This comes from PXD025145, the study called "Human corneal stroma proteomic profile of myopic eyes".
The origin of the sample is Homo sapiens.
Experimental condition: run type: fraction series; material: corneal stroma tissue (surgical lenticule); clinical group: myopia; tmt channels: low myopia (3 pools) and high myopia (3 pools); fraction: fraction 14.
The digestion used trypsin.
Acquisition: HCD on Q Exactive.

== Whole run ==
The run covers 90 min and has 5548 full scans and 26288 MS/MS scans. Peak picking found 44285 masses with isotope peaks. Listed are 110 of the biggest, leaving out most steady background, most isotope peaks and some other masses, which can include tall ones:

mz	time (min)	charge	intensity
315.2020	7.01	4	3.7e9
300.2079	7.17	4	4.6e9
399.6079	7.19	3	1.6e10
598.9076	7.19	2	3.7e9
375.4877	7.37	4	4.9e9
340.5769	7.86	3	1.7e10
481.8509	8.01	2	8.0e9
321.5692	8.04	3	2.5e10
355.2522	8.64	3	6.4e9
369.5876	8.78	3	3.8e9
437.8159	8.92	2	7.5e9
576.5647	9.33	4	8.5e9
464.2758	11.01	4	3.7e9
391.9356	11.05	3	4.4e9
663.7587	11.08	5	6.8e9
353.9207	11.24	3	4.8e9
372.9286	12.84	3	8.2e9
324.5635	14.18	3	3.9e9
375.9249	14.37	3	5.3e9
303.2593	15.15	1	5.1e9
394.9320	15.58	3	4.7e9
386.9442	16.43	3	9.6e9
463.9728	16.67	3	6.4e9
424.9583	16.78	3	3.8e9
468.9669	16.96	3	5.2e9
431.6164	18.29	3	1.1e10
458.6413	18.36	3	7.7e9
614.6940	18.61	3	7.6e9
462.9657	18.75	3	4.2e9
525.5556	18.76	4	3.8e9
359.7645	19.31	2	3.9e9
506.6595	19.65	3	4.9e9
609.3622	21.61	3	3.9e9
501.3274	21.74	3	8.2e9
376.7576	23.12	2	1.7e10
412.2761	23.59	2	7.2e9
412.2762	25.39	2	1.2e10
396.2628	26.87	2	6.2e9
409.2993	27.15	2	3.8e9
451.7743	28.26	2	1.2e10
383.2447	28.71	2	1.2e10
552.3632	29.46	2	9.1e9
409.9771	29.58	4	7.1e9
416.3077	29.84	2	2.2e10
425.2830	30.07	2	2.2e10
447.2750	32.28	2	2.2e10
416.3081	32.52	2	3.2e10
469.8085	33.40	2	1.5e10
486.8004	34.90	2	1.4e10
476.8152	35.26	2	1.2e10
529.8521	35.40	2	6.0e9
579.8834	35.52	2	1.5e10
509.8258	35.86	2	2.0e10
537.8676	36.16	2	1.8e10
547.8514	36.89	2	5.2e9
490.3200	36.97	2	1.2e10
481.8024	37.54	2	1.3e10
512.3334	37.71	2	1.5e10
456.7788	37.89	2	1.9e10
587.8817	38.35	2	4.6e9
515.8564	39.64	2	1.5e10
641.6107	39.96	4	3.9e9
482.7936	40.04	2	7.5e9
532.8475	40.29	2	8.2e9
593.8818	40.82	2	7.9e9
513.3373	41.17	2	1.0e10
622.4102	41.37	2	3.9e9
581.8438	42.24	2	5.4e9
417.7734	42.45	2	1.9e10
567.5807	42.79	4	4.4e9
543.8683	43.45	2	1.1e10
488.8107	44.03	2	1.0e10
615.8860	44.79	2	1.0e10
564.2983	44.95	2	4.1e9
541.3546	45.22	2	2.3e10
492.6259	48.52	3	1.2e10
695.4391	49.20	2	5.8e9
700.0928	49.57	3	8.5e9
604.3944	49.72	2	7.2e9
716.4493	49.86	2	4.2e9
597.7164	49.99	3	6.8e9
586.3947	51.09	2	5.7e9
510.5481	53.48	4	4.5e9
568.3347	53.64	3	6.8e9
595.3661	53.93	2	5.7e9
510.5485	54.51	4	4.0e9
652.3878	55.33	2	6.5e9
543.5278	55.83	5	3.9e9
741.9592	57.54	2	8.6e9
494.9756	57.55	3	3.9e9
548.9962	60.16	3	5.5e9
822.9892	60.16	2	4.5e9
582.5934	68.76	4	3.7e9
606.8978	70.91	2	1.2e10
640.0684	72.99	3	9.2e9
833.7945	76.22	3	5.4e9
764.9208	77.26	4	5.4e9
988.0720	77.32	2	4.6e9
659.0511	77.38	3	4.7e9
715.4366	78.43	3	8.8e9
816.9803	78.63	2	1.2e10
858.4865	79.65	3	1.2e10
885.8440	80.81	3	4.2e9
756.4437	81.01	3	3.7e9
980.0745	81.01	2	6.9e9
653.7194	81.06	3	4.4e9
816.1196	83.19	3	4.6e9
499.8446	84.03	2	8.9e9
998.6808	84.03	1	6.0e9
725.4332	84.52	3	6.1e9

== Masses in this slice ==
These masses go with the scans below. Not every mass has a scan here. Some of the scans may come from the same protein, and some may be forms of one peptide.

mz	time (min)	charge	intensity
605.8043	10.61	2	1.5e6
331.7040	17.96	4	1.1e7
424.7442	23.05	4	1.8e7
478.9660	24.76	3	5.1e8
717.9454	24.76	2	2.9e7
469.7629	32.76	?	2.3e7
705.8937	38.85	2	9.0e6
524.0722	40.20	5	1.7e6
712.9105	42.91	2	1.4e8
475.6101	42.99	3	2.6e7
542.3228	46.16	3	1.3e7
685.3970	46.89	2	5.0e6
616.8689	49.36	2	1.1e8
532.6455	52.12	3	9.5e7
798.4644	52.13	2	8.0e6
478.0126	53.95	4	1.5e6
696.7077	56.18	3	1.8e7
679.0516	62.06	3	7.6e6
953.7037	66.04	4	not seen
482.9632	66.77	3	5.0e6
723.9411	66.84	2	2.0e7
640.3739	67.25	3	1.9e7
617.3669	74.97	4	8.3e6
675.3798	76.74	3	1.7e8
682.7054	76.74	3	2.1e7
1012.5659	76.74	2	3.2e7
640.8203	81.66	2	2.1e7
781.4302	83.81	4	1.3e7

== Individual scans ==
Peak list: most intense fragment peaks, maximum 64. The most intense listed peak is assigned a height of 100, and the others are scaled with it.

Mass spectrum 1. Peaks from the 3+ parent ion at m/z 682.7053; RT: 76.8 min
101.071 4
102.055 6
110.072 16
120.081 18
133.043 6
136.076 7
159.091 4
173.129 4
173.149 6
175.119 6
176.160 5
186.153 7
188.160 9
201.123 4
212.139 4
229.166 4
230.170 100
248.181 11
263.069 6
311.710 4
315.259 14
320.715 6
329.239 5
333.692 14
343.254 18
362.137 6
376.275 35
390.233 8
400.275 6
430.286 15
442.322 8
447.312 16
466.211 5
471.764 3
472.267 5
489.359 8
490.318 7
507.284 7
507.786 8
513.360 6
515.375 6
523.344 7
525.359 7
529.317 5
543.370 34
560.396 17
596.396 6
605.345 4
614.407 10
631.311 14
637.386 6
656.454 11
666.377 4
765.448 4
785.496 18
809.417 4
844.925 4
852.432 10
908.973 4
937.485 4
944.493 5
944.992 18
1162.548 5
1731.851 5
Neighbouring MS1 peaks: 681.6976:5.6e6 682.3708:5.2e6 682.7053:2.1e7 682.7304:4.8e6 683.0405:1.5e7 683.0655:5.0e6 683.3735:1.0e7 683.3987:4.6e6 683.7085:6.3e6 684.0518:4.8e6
Peak labels: no ion series assigned
ID: no peptide assigned

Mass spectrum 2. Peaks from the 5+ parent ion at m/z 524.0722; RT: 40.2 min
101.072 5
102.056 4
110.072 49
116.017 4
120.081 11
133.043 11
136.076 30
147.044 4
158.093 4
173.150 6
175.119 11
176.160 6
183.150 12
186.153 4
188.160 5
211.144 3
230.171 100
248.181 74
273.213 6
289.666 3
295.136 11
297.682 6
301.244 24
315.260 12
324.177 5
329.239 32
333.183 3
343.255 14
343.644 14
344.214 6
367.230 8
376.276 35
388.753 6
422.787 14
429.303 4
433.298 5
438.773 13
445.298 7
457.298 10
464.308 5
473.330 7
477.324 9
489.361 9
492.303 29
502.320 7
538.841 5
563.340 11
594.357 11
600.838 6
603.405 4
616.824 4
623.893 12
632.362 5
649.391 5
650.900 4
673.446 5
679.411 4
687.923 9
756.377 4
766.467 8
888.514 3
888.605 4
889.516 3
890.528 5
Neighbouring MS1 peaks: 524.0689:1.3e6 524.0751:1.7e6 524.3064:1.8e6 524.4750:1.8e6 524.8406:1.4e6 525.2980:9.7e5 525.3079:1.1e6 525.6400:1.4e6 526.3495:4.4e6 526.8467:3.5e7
Peak labels: no ion series assigned
ID: none found

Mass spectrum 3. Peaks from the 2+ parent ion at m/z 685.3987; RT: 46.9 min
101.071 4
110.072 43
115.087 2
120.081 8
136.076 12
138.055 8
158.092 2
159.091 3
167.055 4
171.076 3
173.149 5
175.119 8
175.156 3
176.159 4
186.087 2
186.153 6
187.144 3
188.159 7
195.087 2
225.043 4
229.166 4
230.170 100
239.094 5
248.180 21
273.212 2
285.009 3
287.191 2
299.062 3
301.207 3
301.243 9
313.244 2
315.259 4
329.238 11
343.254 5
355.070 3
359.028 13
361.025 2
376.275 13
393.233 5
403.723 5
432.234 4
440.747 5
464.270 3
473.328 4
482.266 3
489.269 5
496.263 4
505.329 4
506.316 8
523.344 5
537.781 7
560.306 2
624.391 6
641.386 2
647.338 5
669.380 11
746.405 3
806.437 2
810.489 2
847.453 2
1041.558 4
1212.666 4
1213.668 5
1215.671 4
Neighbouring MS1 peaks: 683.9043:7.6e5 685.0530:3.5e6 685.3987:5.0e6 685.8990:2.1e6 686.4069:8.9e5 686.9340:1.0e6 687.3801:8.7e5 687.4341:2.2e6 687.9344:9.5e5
Peak labels:
120.081 imm F
230.170 whole tag
301.243 a1
329.238 b1
376.275 y1
489.269 b2
505.329 y2-H2O
506.316 y2-NH3
523.344 y2
560.306 b3
624.391 y3
647.338 b4
746.405 b5
810.489 y5
847.453 b6
1041.558 y7
ID: (tmt)-VC(cam)ASVTFK(tmt) (high, 99%)
From: Exportin-2 (CSE1L, P55060)

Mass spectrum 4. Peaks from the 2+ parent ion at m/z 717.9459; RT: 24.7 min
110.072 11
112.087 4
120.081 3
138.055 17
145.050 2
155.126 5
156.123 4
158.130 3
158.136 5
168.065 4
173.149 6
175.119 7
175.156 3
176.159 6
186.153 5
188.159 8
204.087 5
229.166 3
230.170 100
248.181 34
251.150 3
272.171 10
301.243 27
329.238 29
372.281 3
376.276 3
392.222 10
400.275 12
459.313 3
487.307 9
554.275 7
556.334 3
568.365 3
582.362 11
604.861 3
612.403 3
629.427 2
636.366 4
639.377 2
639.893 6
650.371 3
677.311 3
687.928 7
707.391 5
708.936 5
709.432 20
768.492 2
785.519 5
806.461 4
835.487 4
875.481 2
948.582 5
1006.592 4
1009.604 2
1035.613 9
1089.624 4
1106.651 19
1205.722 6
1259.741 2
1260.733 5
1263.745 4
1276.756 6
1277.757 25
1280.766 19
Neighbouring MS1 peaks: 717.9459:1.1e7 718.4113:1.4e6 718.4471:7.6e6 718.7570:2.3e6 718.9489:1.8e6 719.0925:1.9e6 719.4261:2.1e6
Peak labels:
112.087 imm R-NH3
175.119 y1
230.170 whole tag
272.171 y2
301.243 a1
329.238 b1
372.281 a2
400.275 b2
459.313 a3
487.307 b3
582.362 b7++
612.403 y3-NH3
629.427 y3
650.371 b4
707.391 b5
708.936 parent-H2O++
709.432 parent-NH3++
768.492 y5-NH3
785.519 y5
806.461 b6
948.582 y6
1035.613 y7
1089.624 y8-NH3
1106.651 y8
ID: (tmt)-VASYGVK(tmt)PR (high, 99%)
From: Complement factor B (CFB, P00751)

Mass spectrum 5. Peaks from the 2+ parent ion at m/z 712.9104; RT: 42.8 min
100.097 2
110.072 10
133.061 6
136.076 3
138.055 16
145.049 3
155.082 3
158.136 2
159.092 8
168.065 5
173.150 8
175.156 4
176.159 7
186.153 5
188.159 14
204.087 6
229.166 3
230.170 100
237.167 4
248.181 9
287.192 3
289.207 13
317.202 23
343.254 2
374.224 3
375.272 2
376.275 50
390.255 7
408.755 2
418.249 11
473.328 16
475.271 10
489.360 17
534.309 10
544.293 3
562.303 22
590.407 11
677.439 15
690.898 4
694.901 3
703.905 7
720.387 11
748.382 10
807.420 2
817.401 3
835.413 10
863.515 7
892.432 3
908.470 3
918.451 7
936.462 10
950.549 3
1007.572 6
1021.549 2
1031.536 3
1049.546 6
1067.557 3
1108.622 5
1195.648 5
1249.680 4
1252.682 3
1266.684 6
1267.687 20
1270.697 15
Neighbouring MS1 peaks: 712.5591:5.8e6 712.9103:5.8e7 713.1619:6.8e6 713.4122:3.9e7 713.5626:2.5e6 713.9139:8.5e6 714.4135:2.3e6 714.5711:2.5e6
Peak labels:
159.092 imm W
230.170 whole tag
289.207 a1
317.202 b1
376.275 y1
390.255 a2
418.249 b2
475.271 b3
489.360 y2
534.309 a4
544.293 b4-H2O
562.303 b4
590.407 y3
677.439 y4
703.905 parent-H2O++
720.387 a5
748.382 b5
807.420 a6
817.401 b6-H2O
835.413 b6
863.515 y5
908.470 a7
918.451 b7-H2O
936.462 b7
950.549 y6
1007.572 y7
1021.549 a8
1031.536 b8-H2O
1049.546 b8
1108.622 y8
ID: (tmt)-STGSWSTLK(tmt) (high, 99%)
From: Complement factor B (CFB, P00751)

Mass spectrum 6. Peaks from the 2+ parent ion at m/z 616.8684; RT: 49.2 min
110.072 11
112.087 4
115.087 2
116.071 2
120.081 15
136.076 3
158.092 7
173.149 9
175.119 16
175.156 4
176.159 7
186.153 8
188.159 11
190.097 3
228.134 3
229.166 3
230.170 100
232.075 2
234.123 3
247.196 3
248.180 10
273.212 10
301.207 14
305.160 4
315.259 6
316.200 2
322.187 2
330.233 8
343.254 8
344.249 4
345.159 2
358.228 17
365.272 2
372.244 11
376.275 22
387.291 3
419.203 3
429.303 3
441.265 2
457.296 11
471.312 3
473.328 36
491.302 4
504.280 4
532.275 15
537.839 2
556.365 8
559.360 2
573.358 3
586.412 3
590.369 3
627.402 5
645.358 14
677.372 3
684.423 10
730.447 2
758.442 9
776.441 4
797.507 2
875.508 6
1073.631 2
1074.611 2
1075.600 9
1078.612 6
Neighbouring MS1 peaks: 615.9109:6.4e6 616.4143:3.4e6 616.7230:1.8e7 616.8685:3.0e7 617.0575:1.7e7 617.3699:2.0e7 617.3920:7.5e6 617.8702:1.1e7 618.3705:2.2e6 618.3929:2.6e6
Peak labels:
112.087 imm R-NH3
120.081 imm F
158.092 y1-NH3
175.119 y1
228.134 internal-VAG
230.170 whole tag
305.160 y2-NH3
322.187 y2
330.233 a1
358.228 b1
419.203 y3-NH3
429.303 a2
457.296 b2
556.365 b3
627.402 b4
677.372 y6
684.423 b5
776.441 y7
797.507 b6
875.508 y8
ID: (tmt)-QVVAGLNFR (high, 99%)
From: Kininogen-1 (KNG1, P01042)
Likely co-fragmented peptide: (tmt)-AAC(cam)LLPK(tmt)/2 at m/z 615.88, with b2 372.244, y1 376.275, y2 473.328, b3 532.275, y3 586.412, b4 645.358, b5 758.442

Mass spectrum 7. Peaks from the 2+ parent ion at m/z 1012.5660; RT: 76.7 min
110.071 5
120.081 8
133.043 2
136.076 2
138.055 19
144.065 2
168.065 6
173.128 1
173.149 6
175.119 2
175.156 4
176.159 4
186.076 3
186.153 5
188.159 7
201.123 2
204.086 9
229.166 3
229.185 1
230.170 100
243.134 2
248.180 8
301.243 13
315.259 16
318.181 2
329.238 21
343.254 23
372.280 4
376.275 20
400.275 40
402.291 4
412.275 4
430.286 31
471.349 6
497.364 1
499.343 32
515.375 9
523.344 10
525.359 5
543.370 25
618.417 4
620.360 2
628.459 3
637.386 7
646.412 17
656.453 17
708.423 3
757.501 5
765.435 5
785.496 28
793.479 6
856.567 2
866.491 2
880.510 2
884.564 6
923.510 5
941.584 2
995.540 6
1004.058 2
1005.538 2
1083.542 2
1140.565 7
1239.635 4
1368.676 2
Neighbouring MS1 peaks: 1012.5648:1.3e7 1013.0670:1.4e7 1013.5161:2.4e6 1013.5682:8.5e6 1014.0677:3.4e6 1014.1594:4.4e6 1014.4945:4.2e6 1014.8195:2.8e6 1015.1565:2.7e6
Peak labels:
120.081 imm F
133.043 imm C(cam)
173.128 internal-SL-CO
201.123 internal-SL
230.170 whole tag
243.134 internal-LE
315.259 a1
343.254 b1
376.275 y1
402.291 a2
412.275 b2-H2O
430.286 b2
515.375 a3
523.344 y2
525.359 b3-H2O
543.370 b3
620.360 y3-NH3
628.459 a4
637.386 y3
656.453 b4
708.423 y4
757.501 a5
785.496 b5
856.567 a6
866.491 y6
884.564 b6
923.510 y7
941.584 b7
1004.058 parent-NH3++
1083.542 y8
1140.565 y9
1239.635 y10
1368.676 y11
ID: (tmt)-LSLLEVGC(cam)GTGANFK(tmt) (high, 99%)
From: Thiol S-methyltransferase TMT1A (TMT1A, Q9H8H3)

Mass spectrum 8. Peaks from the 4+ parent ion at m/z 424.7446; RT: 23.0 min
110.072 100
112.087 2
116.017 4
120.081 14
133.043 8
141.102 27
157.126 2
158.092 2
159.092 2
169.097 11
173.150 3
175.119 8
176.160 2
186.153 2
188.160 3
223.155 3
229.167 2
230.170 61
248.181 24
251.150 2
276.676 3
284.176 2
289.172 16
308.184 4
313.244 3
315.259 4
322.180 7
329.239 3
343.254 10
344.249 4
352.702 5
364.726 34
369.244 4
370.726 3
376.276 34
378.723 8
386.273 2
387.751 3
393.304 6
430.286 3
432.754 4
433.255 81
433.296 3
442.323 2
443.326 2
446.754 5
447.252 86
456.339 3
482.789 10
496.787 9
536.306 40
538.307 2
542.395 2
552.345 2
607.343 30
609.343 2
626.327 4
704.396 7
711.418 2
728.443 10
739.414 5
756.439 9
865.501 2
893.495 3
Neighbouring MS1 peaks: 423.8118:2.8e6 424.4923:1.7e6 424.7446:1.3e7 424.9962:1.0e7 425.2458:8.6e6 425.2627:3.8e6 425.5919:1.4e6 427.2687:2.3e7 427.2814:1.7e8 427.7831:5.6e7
Peak labels:
110.072 imm H
112.087 imm R-NH3
133.043 imm C(cam)
141.102 internal-PA-CO
169.097 internal-PA
223.155 internal-LH-CO
230.170 whole tag
251.150 internal-LH
322.180 b3++
352.702 y4++
376.276 y1
378.723 b4++
386.273 b1
447.252 b5++
496.787 b6++
536.306 y2
607.343 y3
626.327 b3-NH3
704.396 y4
728.443 a4
739.414 b4-NH3
756.439 b4
865.501 a5
893.495 b5
ID: (tmt)-RPC(cam)LHVPAC(cam)K(tmt) (high, 99%)
From: Properdin (CFP, P27918)

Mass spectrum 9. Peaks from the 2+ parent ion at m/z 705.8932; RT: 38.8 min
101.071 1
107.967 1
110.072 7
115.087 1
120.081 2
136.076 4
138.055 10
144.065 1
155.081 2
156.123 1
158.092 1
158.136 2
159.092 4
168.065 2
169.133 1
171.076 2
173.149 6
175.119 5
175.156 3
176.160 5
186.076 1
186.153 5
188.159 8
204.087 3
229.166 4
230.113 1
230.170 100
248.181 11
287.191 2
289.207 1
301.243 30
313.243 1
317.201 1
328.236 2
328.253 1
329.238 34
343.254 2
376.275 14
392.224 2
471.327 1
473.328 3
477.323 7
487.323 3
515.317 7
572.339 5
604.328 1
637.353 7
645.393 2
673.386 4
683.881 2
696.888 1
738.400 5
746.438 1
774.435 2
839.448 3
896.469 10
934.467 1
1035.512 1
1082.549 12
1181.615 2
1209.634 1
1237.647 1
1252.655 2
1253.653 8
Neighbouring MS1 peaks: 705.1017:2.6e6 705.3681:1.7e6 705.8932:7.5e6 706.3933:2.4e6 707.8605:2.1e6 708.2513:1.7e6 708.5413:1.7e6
Peak labels:
159.092 imm W
230.170 whole tag
301.243 a1
329.238 b1
376.275 y1
477.323 y2
487.323 a2
515.317 b2
572.339 b3
637.353 y3
645.393 a4
673.386 b4
696.888 parent-H2O++
738.400 y4
746.438 a5
774.435 b5
839.448 y5
896.469 y6
934.467 b6
1035.512 b7
1082.549 y7
ID: (tmt)-VWGTTC(cam)TK(tmt) (high, 99%)
From: Bifunctional 3'-phosphoadenosine 5'-phosphosulfate synthase 2 (PAPSS2, O95340)

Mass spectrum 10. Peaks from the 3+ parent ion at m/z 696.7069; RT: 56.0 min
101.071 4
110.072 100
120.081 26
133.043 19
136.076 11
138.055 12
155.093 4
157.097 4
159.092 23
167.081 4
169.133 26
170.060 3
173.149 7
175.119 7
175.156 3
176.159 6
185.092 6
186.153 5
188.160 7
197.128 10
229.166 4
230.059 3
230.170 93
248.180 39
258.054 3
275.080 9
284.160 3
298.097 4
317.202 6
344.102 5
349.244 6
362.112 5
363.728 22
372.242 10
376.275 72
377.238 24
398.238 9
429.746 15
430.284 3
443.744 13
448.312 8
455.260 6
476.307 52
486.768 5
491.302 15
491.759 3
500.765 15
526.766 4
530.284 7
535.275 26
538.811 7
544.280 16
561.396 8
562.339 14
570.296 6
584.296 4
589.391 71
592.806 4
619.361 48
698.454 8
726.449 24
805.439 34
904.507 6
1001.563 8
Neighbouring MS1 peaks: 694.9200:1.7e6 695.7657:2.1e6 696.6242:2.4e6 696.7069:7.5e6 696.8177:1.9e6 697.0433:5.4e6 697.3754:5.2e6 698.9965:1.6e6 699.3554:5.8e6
Peak labels:
110.072 imm H
120.081 imm F
133.043 imm C(cam)
157.097 internal-SP-CO
159.092 imm W
167.081 internal-SP-H2O
169.133 internal-PV-CO
185.092 internal-SP
197.128 internal-PV
230.170 whole tag
275.080 internal-C(cam)N
284.160 internal-SPV
298.097 internal-HC(cam)
344.102 internal-C(cam)NS-H2O
349.244 a1
362.112 internal-C(cam)NS
363.728 b4++
376.275 y1
377.238 b1
443.744 b5++
448.312 a2
476.307 b2
491.302 y2
491.759 b6-H2O++
500.765 b6++
535.275 b7-H2O++
544.280 b7++
561.396 a3
562.339 y3
584.296 b8-NH3++
589.391 b3
592.806 b8++
619.361 y4
698.454 a4
726.449 b4
805.439 y5
904.507 y6
1001.563 y7
ID: (tmt)-FVIHC(cam)NSPVWGADK(tmt) (high, 99%)
From: Core histone macro-H2A.1 (MACROH2A1, O75367)

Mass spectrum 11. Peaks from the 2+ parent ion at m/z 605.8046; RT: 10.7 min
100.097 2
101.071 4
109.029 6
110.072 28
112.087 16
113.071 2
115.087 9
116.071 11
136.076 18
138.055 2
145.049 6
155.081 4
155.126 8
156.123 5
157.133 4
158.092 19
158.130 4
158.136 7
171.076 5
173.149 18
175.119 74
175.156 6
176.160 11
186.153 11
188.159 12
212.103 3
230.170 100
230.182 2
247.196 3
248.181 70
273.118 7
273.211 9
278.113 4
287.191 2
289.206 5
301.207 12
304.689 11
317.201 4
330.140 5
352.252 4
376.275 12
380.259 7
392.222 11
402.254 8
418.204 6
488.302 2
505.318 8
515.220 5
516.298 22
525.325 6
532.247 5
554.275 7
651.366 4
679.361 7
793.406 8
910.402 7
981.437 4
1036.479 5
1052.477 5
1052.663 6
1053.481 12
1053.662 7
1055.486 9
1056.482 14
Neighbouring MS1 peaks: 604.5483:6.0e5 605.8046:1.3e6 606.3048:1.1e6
Peak labels:
112.087 imm R-NH3
136.076 imm Y
158.092 y1-NH3
175.119 y1
230.170 whole tag
273.118 y2-NH3
273.211 a1
301.207 b1
330.140 y3-NH3
402.254 b2
418.204 y4
488.302 a3
515.220 y5-NH3
516.298 b3
532.247 y5
651.366 a4
679.361 b4
793.406 b5
910.402 y8
ID: (tmt)-ATNYNAGDR (high, 99%)
From: Lysozyme C (LYZ, P61626)

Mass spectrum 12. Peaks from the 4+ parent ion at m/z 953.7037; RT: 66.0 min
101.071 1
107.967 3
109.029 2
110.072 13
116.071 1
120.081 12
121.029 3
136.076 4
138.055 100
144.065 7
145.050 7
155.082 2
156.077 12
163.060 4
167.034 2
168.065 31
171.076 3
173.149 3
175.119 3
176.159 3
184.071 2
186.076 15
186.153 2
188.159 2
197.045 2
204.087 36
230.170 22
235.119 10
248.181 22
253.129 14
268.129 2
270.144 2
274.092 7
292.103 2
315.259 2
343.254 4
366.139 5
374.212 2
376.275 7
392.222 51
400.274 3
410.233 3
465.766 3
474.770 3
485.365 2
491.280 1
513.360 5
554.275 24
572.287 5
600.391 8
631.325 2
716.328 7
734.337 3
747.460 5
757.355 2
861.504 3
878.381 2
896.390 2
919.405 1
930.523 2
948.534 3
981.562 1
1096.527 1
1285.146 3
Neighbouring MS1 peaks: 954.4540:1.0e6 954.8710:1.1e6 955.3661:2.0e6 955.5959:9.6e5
Peak labels: no ion series assigned
ID: none found

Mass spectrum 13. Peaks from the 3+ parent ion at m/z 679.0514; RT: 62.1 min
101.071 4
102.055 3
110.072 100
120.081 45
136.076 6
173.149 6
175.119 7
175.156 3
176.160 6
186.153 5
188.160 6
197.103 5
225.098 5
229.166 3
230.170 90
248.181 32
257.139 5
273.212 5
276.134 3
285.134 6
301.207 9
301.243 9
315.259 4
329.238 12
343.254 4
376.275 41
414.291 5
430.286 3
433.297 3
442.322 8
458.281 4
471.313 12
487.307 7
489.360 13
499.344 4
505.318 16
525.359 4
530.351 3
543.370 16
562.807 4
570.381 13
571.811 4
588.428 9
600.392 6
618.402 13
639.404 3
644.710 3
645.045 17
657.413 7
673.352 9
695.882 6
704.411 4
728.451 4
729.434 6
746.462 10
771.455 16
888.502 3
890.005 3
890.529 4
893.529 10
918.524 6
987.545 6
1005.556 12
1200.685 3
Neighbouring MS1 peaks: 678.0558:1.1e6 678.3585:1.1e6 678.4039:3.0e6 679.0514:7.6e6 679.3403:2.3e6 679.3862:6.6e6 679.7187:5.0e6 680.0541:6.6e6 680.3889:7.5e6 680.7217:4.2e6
Peak labels:
101.071 imm Q
102.055 imm E
110.072 imm H
120.081 imm F
197.103 internal-SH-CO
225.098 internal-SH
230.170 whole tag
257.139 internal-HF-CO
273.212 a1
276.134 internal-FQ
285.134 internal-HF
301.207 b1
376.275 y1
414.291 b2
471.313 b3
487.307 y2-H2O
505.318 y2
562.807 b9-H2O++
570.381 b4
571.811 b9++
600.392 y3-H2O
618.402 y3
639.404 b5-H2O
657.413 b5
728.451 y4-H2O
729.434 y4-NH3
746.462 y4
771.455 b6
890.529 a7
893.529 y5
918.524 b7
987.545 b8-H2O
1005.556 b8
ID: (tmt)-ALGVSNFSHFQIEK(tmt) (high, 99%)
From: Aldo-keto reductase family 1 member B10 (AKR1B10, O60218)

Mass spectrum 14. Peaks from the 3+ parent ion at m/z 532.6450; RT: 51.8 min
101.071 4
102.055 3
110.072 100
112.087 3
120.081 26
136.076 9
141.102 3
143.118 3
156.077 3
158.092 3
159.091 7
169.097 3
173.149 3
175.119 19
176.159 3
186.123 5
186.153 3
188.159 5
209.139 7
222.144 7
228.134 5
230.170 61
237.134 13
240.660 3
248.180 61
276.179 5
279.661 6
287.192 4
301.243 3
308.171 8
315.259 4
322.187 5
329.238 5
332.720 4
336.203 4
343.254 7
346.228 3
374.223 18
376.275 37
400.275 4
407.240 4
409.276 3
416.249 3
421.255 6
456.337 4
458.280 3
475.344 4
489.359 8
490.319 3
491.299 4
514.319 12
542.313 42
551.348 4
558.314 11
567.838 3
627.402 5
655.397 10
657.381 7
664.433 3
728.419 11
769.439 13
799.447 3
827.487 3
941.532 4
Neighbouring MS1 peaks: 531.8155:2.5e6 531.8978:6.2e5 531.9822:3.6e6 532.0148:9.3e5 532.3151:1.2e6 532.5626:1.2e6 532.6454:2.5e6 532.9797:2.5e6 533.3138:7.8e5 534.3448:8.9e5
Peak labels:
110.072 imm H
112.087 imm R-NH3
120.081 imm F
141.102 internal-PA-CO
158.092 y1-NH3
169.097 internal-PA
175.119 y1
209.139 internal-VH-CO
228.134 internal-IN
230.170 whole tag
237.134 internal-VH
279.661 y4++
287.192 b1
308.171 internal-AVH
322.187 y2
336.203 internal-VHV
346.228 a2
374.223 b2
407.240 internal-VAVH
421.255 y3
514.319 a4
542.313 b4
558.314 y4
627.402 a5
655.397 b5
657.381 y5
728.419 y6
769.439 b6
827.487 y7
941.532 y8
ID: (tmt)-GSPAINVAVHVFR (high, 99%)
From: Transthyretin (TTR, P02766)

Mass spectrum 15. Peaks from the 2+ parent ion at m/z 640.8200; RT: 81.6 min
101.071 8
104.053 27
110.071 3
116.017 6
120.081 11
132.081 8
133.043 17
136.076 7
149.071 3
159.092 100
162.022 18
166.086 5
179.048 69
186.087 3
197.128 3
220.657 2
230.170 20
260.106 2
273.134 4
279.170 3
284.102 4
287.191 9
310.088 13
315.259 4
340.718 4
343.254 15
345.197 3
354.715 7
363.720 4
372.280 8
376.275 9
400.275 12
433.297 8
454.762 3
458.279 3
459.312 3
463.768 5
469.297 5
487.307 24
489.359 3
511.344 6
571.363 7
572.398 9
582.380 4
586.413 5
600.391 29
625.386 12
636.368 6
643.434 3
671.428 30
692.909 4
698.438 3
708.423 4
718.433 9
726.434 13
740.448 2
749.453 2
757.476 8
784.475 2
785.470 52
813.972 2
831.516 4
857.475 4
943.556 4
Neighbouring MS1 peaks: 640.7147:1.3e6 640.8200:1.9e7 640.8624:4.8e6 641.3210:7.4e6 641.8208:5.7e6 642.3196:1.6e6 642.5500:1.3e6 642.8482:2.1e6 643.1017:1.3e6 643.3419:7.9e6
Peak labels:
104.053 imm M
133.043 imm C(cam)
159.092 imm W
179.048 y1
186.087 internal-AN
230.170 whole tag
287.191 b1
310.088 y2
372.280 a2
400.275 b2
459.312 a3
469.297 b3-H2O
487.307 b3
572.398 a4
582.380 b4-H2O
600.391 b4
643.434 a5
671.428 b5
757.476 a6
785.470 b6
ID: (tmt)-GISLANWMC(cam) (high, 99%)
From: Lysozyme C (LYZ, P61626)

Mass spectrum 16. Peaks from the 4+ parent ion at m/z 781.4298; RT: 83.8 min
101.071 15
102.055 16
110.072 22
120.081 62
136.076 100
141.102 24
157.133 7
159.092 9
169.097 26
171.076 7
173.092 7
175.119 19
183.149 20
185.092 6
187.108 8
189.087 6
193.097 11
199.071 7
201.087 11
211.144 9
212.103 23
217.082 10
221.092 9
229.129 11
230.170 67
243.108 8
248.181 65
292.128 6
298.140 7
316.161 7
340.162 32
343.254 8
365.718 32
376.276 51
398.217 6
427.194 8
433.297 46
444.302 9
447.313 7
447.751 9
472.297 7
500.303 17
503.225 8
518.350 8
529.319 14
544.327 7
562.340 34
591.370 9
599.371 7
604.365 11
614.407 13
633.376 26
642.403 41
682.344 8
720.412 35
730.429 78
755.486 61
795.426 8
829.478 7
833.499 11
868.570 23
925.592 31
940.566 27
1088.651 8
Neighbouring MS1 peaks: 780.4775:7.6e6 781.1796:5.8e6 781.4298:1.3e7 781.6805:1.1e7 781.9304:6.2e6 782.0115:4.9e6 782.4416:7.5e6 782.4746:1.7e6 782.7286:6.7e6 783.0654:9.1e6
Peak labels:
101.071 imm Q
102.055 imm E
120.081 imm F
136.076 imm Y
141.102 internal-PA-CO
169.097 internal-PA
173.092 internal-AE-CO
183.149 internal-PL-CO
185.092 internal-SP
187.108 internal-VS
193.097 internal-GY-CO
201.087 internal-AE
211.144 internal-PL
212.103 internal-PN
221.092 internal-GY
230.170 whole tag
243.108 internal-NQ
292.128 internal-QY
298.140 internal-PAE
340.162 internal-PNQ
343.254 b1
365.718 y5++
376.276 y1
427.194 internal-SPNQ
433.297 y2
444.302 a2
472.297 b2
503.225 internal-PNQY
529.319 b3
544.327 y3-H2O
562.340 y3
614.407 a4
633.376 y4
642.403 b4
730.429 y5
755.486 b5
795.426 y12++
868.570 b6
925.592 b7
940.566 y7
1088.651 b8
ID: (tmt)-LEGLLLGYGSNVSPNQYFPLPAEGK(tmt) isolated at M+1 (fairly high, 95%)
From: Target of Nesh-SH3 (ABI3BP, Q7Z7G0)

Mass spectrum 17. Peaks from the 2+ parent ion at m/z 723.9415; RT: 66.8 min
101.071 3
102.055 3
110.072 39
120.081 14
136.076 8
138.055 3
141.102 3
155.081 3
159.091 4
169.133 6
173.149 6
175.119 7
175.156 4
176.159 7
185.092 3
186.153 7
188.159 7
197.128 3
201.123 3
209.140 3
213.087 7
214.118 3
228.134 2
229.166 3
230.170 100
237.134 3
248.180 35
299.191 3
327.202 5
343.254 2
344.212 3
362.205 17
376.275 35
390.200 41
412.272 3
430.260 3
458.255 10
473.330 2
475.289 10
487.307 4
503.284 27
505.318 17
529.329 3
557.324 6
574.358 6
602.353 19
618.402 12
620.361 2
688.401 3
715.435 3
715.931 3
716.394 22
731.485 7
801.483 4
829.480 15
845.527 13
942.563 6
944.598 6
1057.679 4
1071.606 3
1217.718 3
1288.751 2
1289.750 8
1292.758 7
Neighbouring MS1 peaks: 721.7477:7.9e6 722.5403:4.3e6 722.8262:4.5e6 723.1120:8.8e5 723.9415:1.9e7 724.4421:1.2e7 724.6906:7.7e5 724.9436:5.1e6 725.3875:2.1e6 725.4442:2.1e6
Peak labels:
102.055 imm E
214.118 internal-VN
228.134 internal-NL
230.170 whole tag
327.202 internal-LVN
362.205 a1
376.275 y1
390.200 b1
475.289 a2
487.307 y2-H2O
503.284 b2
505.318 y2
574.358 a3
602.353 b3
618.402 y3
688.401 a4
716.394 b4
731.485 y4
801.483 a5
829.480 b5
845.527 y5
942.563 b6
944.598 y6
1057.679 y7
1071.606 b7
ID: (tmt)-C(cam)LVNLIEK(tmt) (high, 99%)
From: Complement factor B (CFB, P00751)

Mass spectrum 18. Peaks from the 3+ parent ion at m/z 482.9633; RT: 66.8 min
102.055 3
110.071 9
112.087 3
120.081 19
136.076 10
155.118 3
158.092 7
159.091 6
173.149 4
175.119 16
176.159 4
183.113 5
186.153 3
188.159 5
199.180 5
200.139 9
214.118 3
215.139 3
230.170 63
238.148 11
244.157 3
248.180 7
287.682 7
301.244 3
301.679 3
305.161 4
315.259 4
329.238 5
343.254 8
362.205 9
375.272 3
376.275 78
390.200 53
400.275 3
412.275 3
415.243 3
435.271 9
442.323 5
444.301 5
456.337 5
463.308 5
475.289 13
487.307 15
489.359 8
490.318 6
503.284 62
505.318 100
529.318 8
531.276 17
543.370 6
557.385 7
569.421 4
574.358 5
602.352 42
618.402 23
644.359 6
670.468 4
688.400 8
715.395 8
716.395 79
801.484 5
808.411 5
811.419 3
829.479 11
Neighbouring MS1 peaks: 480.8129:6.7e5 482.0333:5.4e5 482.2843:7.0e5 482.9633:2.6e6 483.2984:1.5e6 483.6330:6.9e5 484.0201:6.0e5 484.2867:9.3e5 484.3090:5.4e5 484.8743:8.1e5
Same neutral mass as scan 17, in a different charge state and at about the same time. The peaks in common include that scan's b1, b2, b3, b4, b5, y1, y2 and y3.
Peak labels:
102.055 imm E
214.118 internal-VN
230.170 whole tag
244.157 y2-H2O++
362.205 a1
376.275 y1
390.200 b1
475.289 a2
487.307 y2-H2O
503.284 b2
505.318 y2
574.358 a3
602.352 b3
618.402 y3
688.400 a4
716.395 b4
801.484 a5
829.479 b5
ID: (tmt)-C(cam)LVNLIEK(tmt) (high, 99%)
From: Complement factor B (CFB, P00751)

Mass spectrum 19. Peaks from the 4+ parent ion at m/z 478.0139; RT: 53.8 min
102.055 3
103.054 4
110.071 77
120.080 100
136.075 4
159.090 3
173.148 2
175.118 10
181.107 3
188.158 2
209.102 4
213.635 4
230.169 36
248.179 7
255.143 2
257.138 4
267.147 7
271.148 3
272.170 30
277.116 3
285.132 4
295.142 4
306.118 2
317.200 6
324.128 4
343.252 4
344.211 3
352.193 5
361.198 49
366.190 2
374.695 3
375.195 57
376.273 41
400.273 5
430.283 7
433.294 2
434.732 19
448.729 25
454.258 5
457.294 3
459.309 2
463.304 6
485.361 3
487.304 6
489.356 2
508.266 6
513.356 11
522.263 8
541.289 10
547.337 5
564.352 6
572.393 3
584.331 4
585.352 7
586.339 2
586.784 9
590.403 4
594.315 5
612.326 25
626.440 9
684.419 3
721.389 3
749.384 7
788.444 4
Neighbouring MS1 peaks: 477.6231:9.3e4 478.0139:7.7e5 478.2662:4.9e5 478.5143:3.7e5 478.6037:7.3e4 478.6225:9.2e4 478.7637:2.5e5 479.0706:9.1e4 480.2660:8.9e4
Peak labels:
102.055 imm E
110.071 imm H
120.080 imm F
181.107 internal-AH-CO
209.102 internal-AH
230.169 whole tag
257.138 internal-HF-CO
267.147 internal-FF-CO
271.148 b3++
277.116 internal-FE
285.132 internal-HF
295.142 internal-FF
317.200 b1
366.190 b5-H2O++
375.195 b5++
376.273 y1
448.729 b6++
454.258 b2
459.309 y2-H2O
522.263 b7++
541.289 b3
572.393 y3-H2O
584.331 a4
586.784 b8++
590.403 y3
594.315 b4-H2O
612.326 b4
721.389 a5
749.384 b5
ID: (tmt)-SHSAHFFEFLTK(tmt) (high, 99%)
From: D-dopachrome decarboxylase (DDT, P30046) (or a close relative)

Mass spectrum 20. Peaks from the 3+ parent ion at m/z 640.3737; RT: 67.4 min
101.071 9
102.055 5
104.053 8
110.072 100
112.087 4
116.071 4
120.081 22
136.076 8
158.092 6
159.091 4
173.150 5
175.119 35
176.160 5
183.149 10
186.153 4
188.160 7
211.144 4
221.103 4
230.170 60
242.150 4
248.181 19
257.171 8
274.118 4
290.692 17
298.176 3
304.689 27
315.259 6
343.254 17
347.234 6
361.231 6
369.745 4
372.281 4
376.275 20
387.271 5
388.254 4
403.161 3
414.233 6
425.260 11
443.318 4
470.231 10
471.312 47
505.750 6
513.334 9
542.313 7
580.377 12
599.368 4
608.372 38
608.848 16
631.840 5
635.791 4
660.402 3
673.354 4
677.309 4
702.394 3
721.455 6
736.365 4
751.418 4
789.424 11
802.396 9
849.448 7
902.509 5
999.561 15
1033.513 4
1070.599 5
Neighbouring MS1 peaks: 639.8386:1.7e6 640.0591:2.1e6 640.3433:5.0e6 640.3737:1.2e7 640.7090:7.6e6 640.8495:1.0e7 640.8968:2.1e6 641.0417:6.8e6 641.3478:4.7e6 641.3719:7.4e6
Peak labels:
101.071 imm Q
102.055 imm E
110.072 imm H
112.087 imm R-NH3
158.092 y1-NH3
159.091 imm W
175.119 y1
183.149 internal-PL-CO
211.144 internal-PL
230.170 whole tag
242.150 internal-IQ
274.118 internal-SW
298.176 internal-PLS
304.689 b3++
315.259 a1
343.254 b1
361.231 b4++
387.271 y3
403.161 internal-SWE
425.260 b5++
443.318 a2
471.312 b2
580.377 a3
608.372 b3
702.394 y5
721.455 b4
789.424 y6
902.509 y7
999.561 y8
1070.599 y9
ID: (tmt)-LQHIQAPLSWELVR (high, 99%)
From: Thiol S-methyltransferase TMT1A (TMT1A, Q9H8H3)

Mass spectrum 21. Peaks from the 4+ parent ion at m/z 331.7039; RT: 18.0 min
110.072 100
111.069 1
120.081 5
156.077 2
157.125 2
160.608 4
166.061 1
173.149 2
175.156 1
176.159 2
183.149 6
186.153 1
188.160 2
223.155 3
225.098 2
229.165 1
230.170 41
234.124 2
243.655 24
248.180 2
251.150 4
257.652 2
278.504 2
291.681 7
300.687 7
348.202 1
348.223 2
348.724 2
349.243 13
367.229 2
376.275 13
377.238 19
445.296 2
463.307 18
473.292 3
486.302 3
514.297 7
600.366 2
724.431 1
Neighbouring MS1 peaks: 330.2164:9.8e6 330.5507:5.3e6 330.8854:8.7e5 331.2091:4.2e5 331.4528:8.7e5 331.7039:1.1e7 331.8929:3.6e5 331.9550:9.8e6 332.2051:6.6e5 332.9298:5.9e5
Peak labels:
110.072 imm H
120.081 imm F
223.155 y2-H2O++
225.098 internal-HS
230.170 whole tag
251.150 internal-LH
257.652 b2++
291.681 y3-H2O++
300.687 y3++
348.202 internal-HPL
348.223 y4-H2O++
349.243 a1
376.275 y1
377.238 b1
445.296 y2-H2O
463.307 y2
486.302 a2
514.297 b2
600.366 y3
724.431 b4
ID: (tmt)-FHPLHSK(tmt) (high, 98%)
From: Insulin-like growth factor-binding protein 3 (IGFBP3, P17936)

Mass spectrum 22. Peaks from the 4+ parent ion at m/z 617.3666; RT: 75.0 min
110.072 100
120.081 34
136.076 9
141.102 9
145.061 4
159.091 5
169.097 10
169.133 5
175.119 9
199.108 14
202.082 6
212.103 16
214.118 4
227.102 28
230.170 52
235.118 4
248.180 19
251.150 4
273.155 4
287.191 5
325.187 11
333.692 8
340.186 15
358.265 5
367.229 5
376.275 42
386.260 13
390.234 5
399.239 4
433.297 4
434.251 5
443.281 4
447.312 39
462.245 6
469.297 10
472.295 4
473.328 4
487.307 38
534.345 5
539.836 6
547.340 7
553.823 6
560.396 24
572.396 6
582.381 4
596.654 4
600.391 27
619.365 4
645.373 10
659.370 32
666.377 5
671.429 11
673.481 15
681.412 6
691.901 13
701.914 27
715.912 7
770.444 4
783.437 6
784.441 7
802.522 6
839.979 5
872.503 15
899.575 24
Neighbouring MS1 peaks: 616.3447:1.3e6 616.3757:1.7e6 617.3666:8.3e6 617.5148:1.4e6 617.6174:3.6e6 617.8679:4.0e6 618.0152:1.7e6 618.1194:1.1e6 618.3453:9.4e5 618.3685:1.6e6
Peak labels: no ion series assigned
ID: unknown

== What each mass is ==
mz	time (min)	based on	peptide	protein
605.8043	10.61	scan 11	(tmt)-ATNYNAGDR	LYZ
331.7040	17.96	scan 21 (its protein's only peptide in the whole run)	(tmt)-FHPLHSK(tmt)	IGFBP3 (rests on one peptide)
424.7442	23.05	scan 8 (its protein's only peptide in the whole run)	(tmt)-RPC(cam)LHVPAC(cam)K(tmt)	CFP (rests on one peptide)
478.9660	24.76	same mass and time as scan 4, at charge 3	(tmt)-VASYGVK(tmt)PR	CFB
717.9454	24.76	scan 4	(tmt)-VASYGVK(tmt)PR	CFB
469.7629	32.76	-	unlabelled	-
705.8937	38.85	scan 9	(tmt)-VWGTTC(cam)TK(tmt)	PAPSS2
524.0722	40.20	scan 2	unlabelled	-
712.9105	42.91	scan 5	(tmt)-STGSWSTLK(tmt)	CFB
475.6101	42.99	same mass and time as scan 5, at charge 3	(tmt)-STGSWSTLK(tmt)	CFB
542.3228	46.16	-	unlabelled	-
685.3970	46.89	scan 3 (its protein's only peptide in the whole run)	(tmt)-VC(cam)ASVTFK(tmt)	CSE1L (rests on one peptide)
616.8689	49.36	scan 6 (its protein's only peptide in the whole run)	(tmt)-QVVAGLNFR	KNG1 (rests on one peptide)
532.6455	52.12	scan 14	(tmt)-GSPAINVAVHVFR	TTR
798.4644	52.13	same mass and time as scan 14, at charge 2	(tmt)-GSPAINVAVHVFR	TTR
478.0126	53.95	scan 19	(tmt)-SHSAHFFEFLTK(tmt)	DDT (or a close relative)
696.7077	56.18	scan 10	(tmt)-FVIHC(cam)NSPVWGADK(tmt)	MACROH2A1
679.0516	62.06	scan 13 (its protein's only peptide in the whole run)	(tmt)-ALGVSNFSHFQIEK(tmt)	AKR1B10 (rests on one peptide)
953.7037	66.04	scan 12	unlabelled	-
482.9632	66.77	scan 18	(tmt)-C(cam)LVNLIEK(tmt)	CFB
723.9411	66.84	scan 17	(tmt)-C(cam)LVNLIEK(tmt)	CFB
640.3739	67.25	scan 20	(tmt)-LQHIQAPLSWELVR	TMT1A
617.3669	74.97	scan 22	unlabelled	-
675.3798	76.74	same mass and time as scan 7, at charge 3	(tmt)-LSLLEVGC(cam)GTGANFK(tmt)	TMT1A
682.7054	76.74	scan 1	unlabelled	-
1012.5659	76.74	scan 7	(tmt)-LSLLEVGC(cam)GTGANFK(tmt)	TMT1A
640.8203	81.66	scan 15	(tmt)-GISLANWMC(cam)	LYZ
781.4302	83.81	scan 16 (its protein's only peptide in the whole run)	(tmt)-LEGLLLGYGSNVSPNQYFPLPAEGK(tmt) isolated at M+1	ABI3BP (rests on one peptide)

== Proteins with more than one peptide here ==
- Scans 4, 5, 17 and 18: 3 peptides of Complement factor B (CFB, P00751). These scans cover residues 78-86 and 292-308 of its 764 residues.
- Scans 7 and 20: 2 peptides of Thiol S-methyltransferase TMT1A (TMT1A, Q9H8H3). These scans cover residues 72-86 and 222-235 of its 244 residues.
- Scans 11 and 15: 2 peptides of Lysozyme C (LYZ, P61626). These scans cover residues 40-48 and 60-68 of its 148 residues.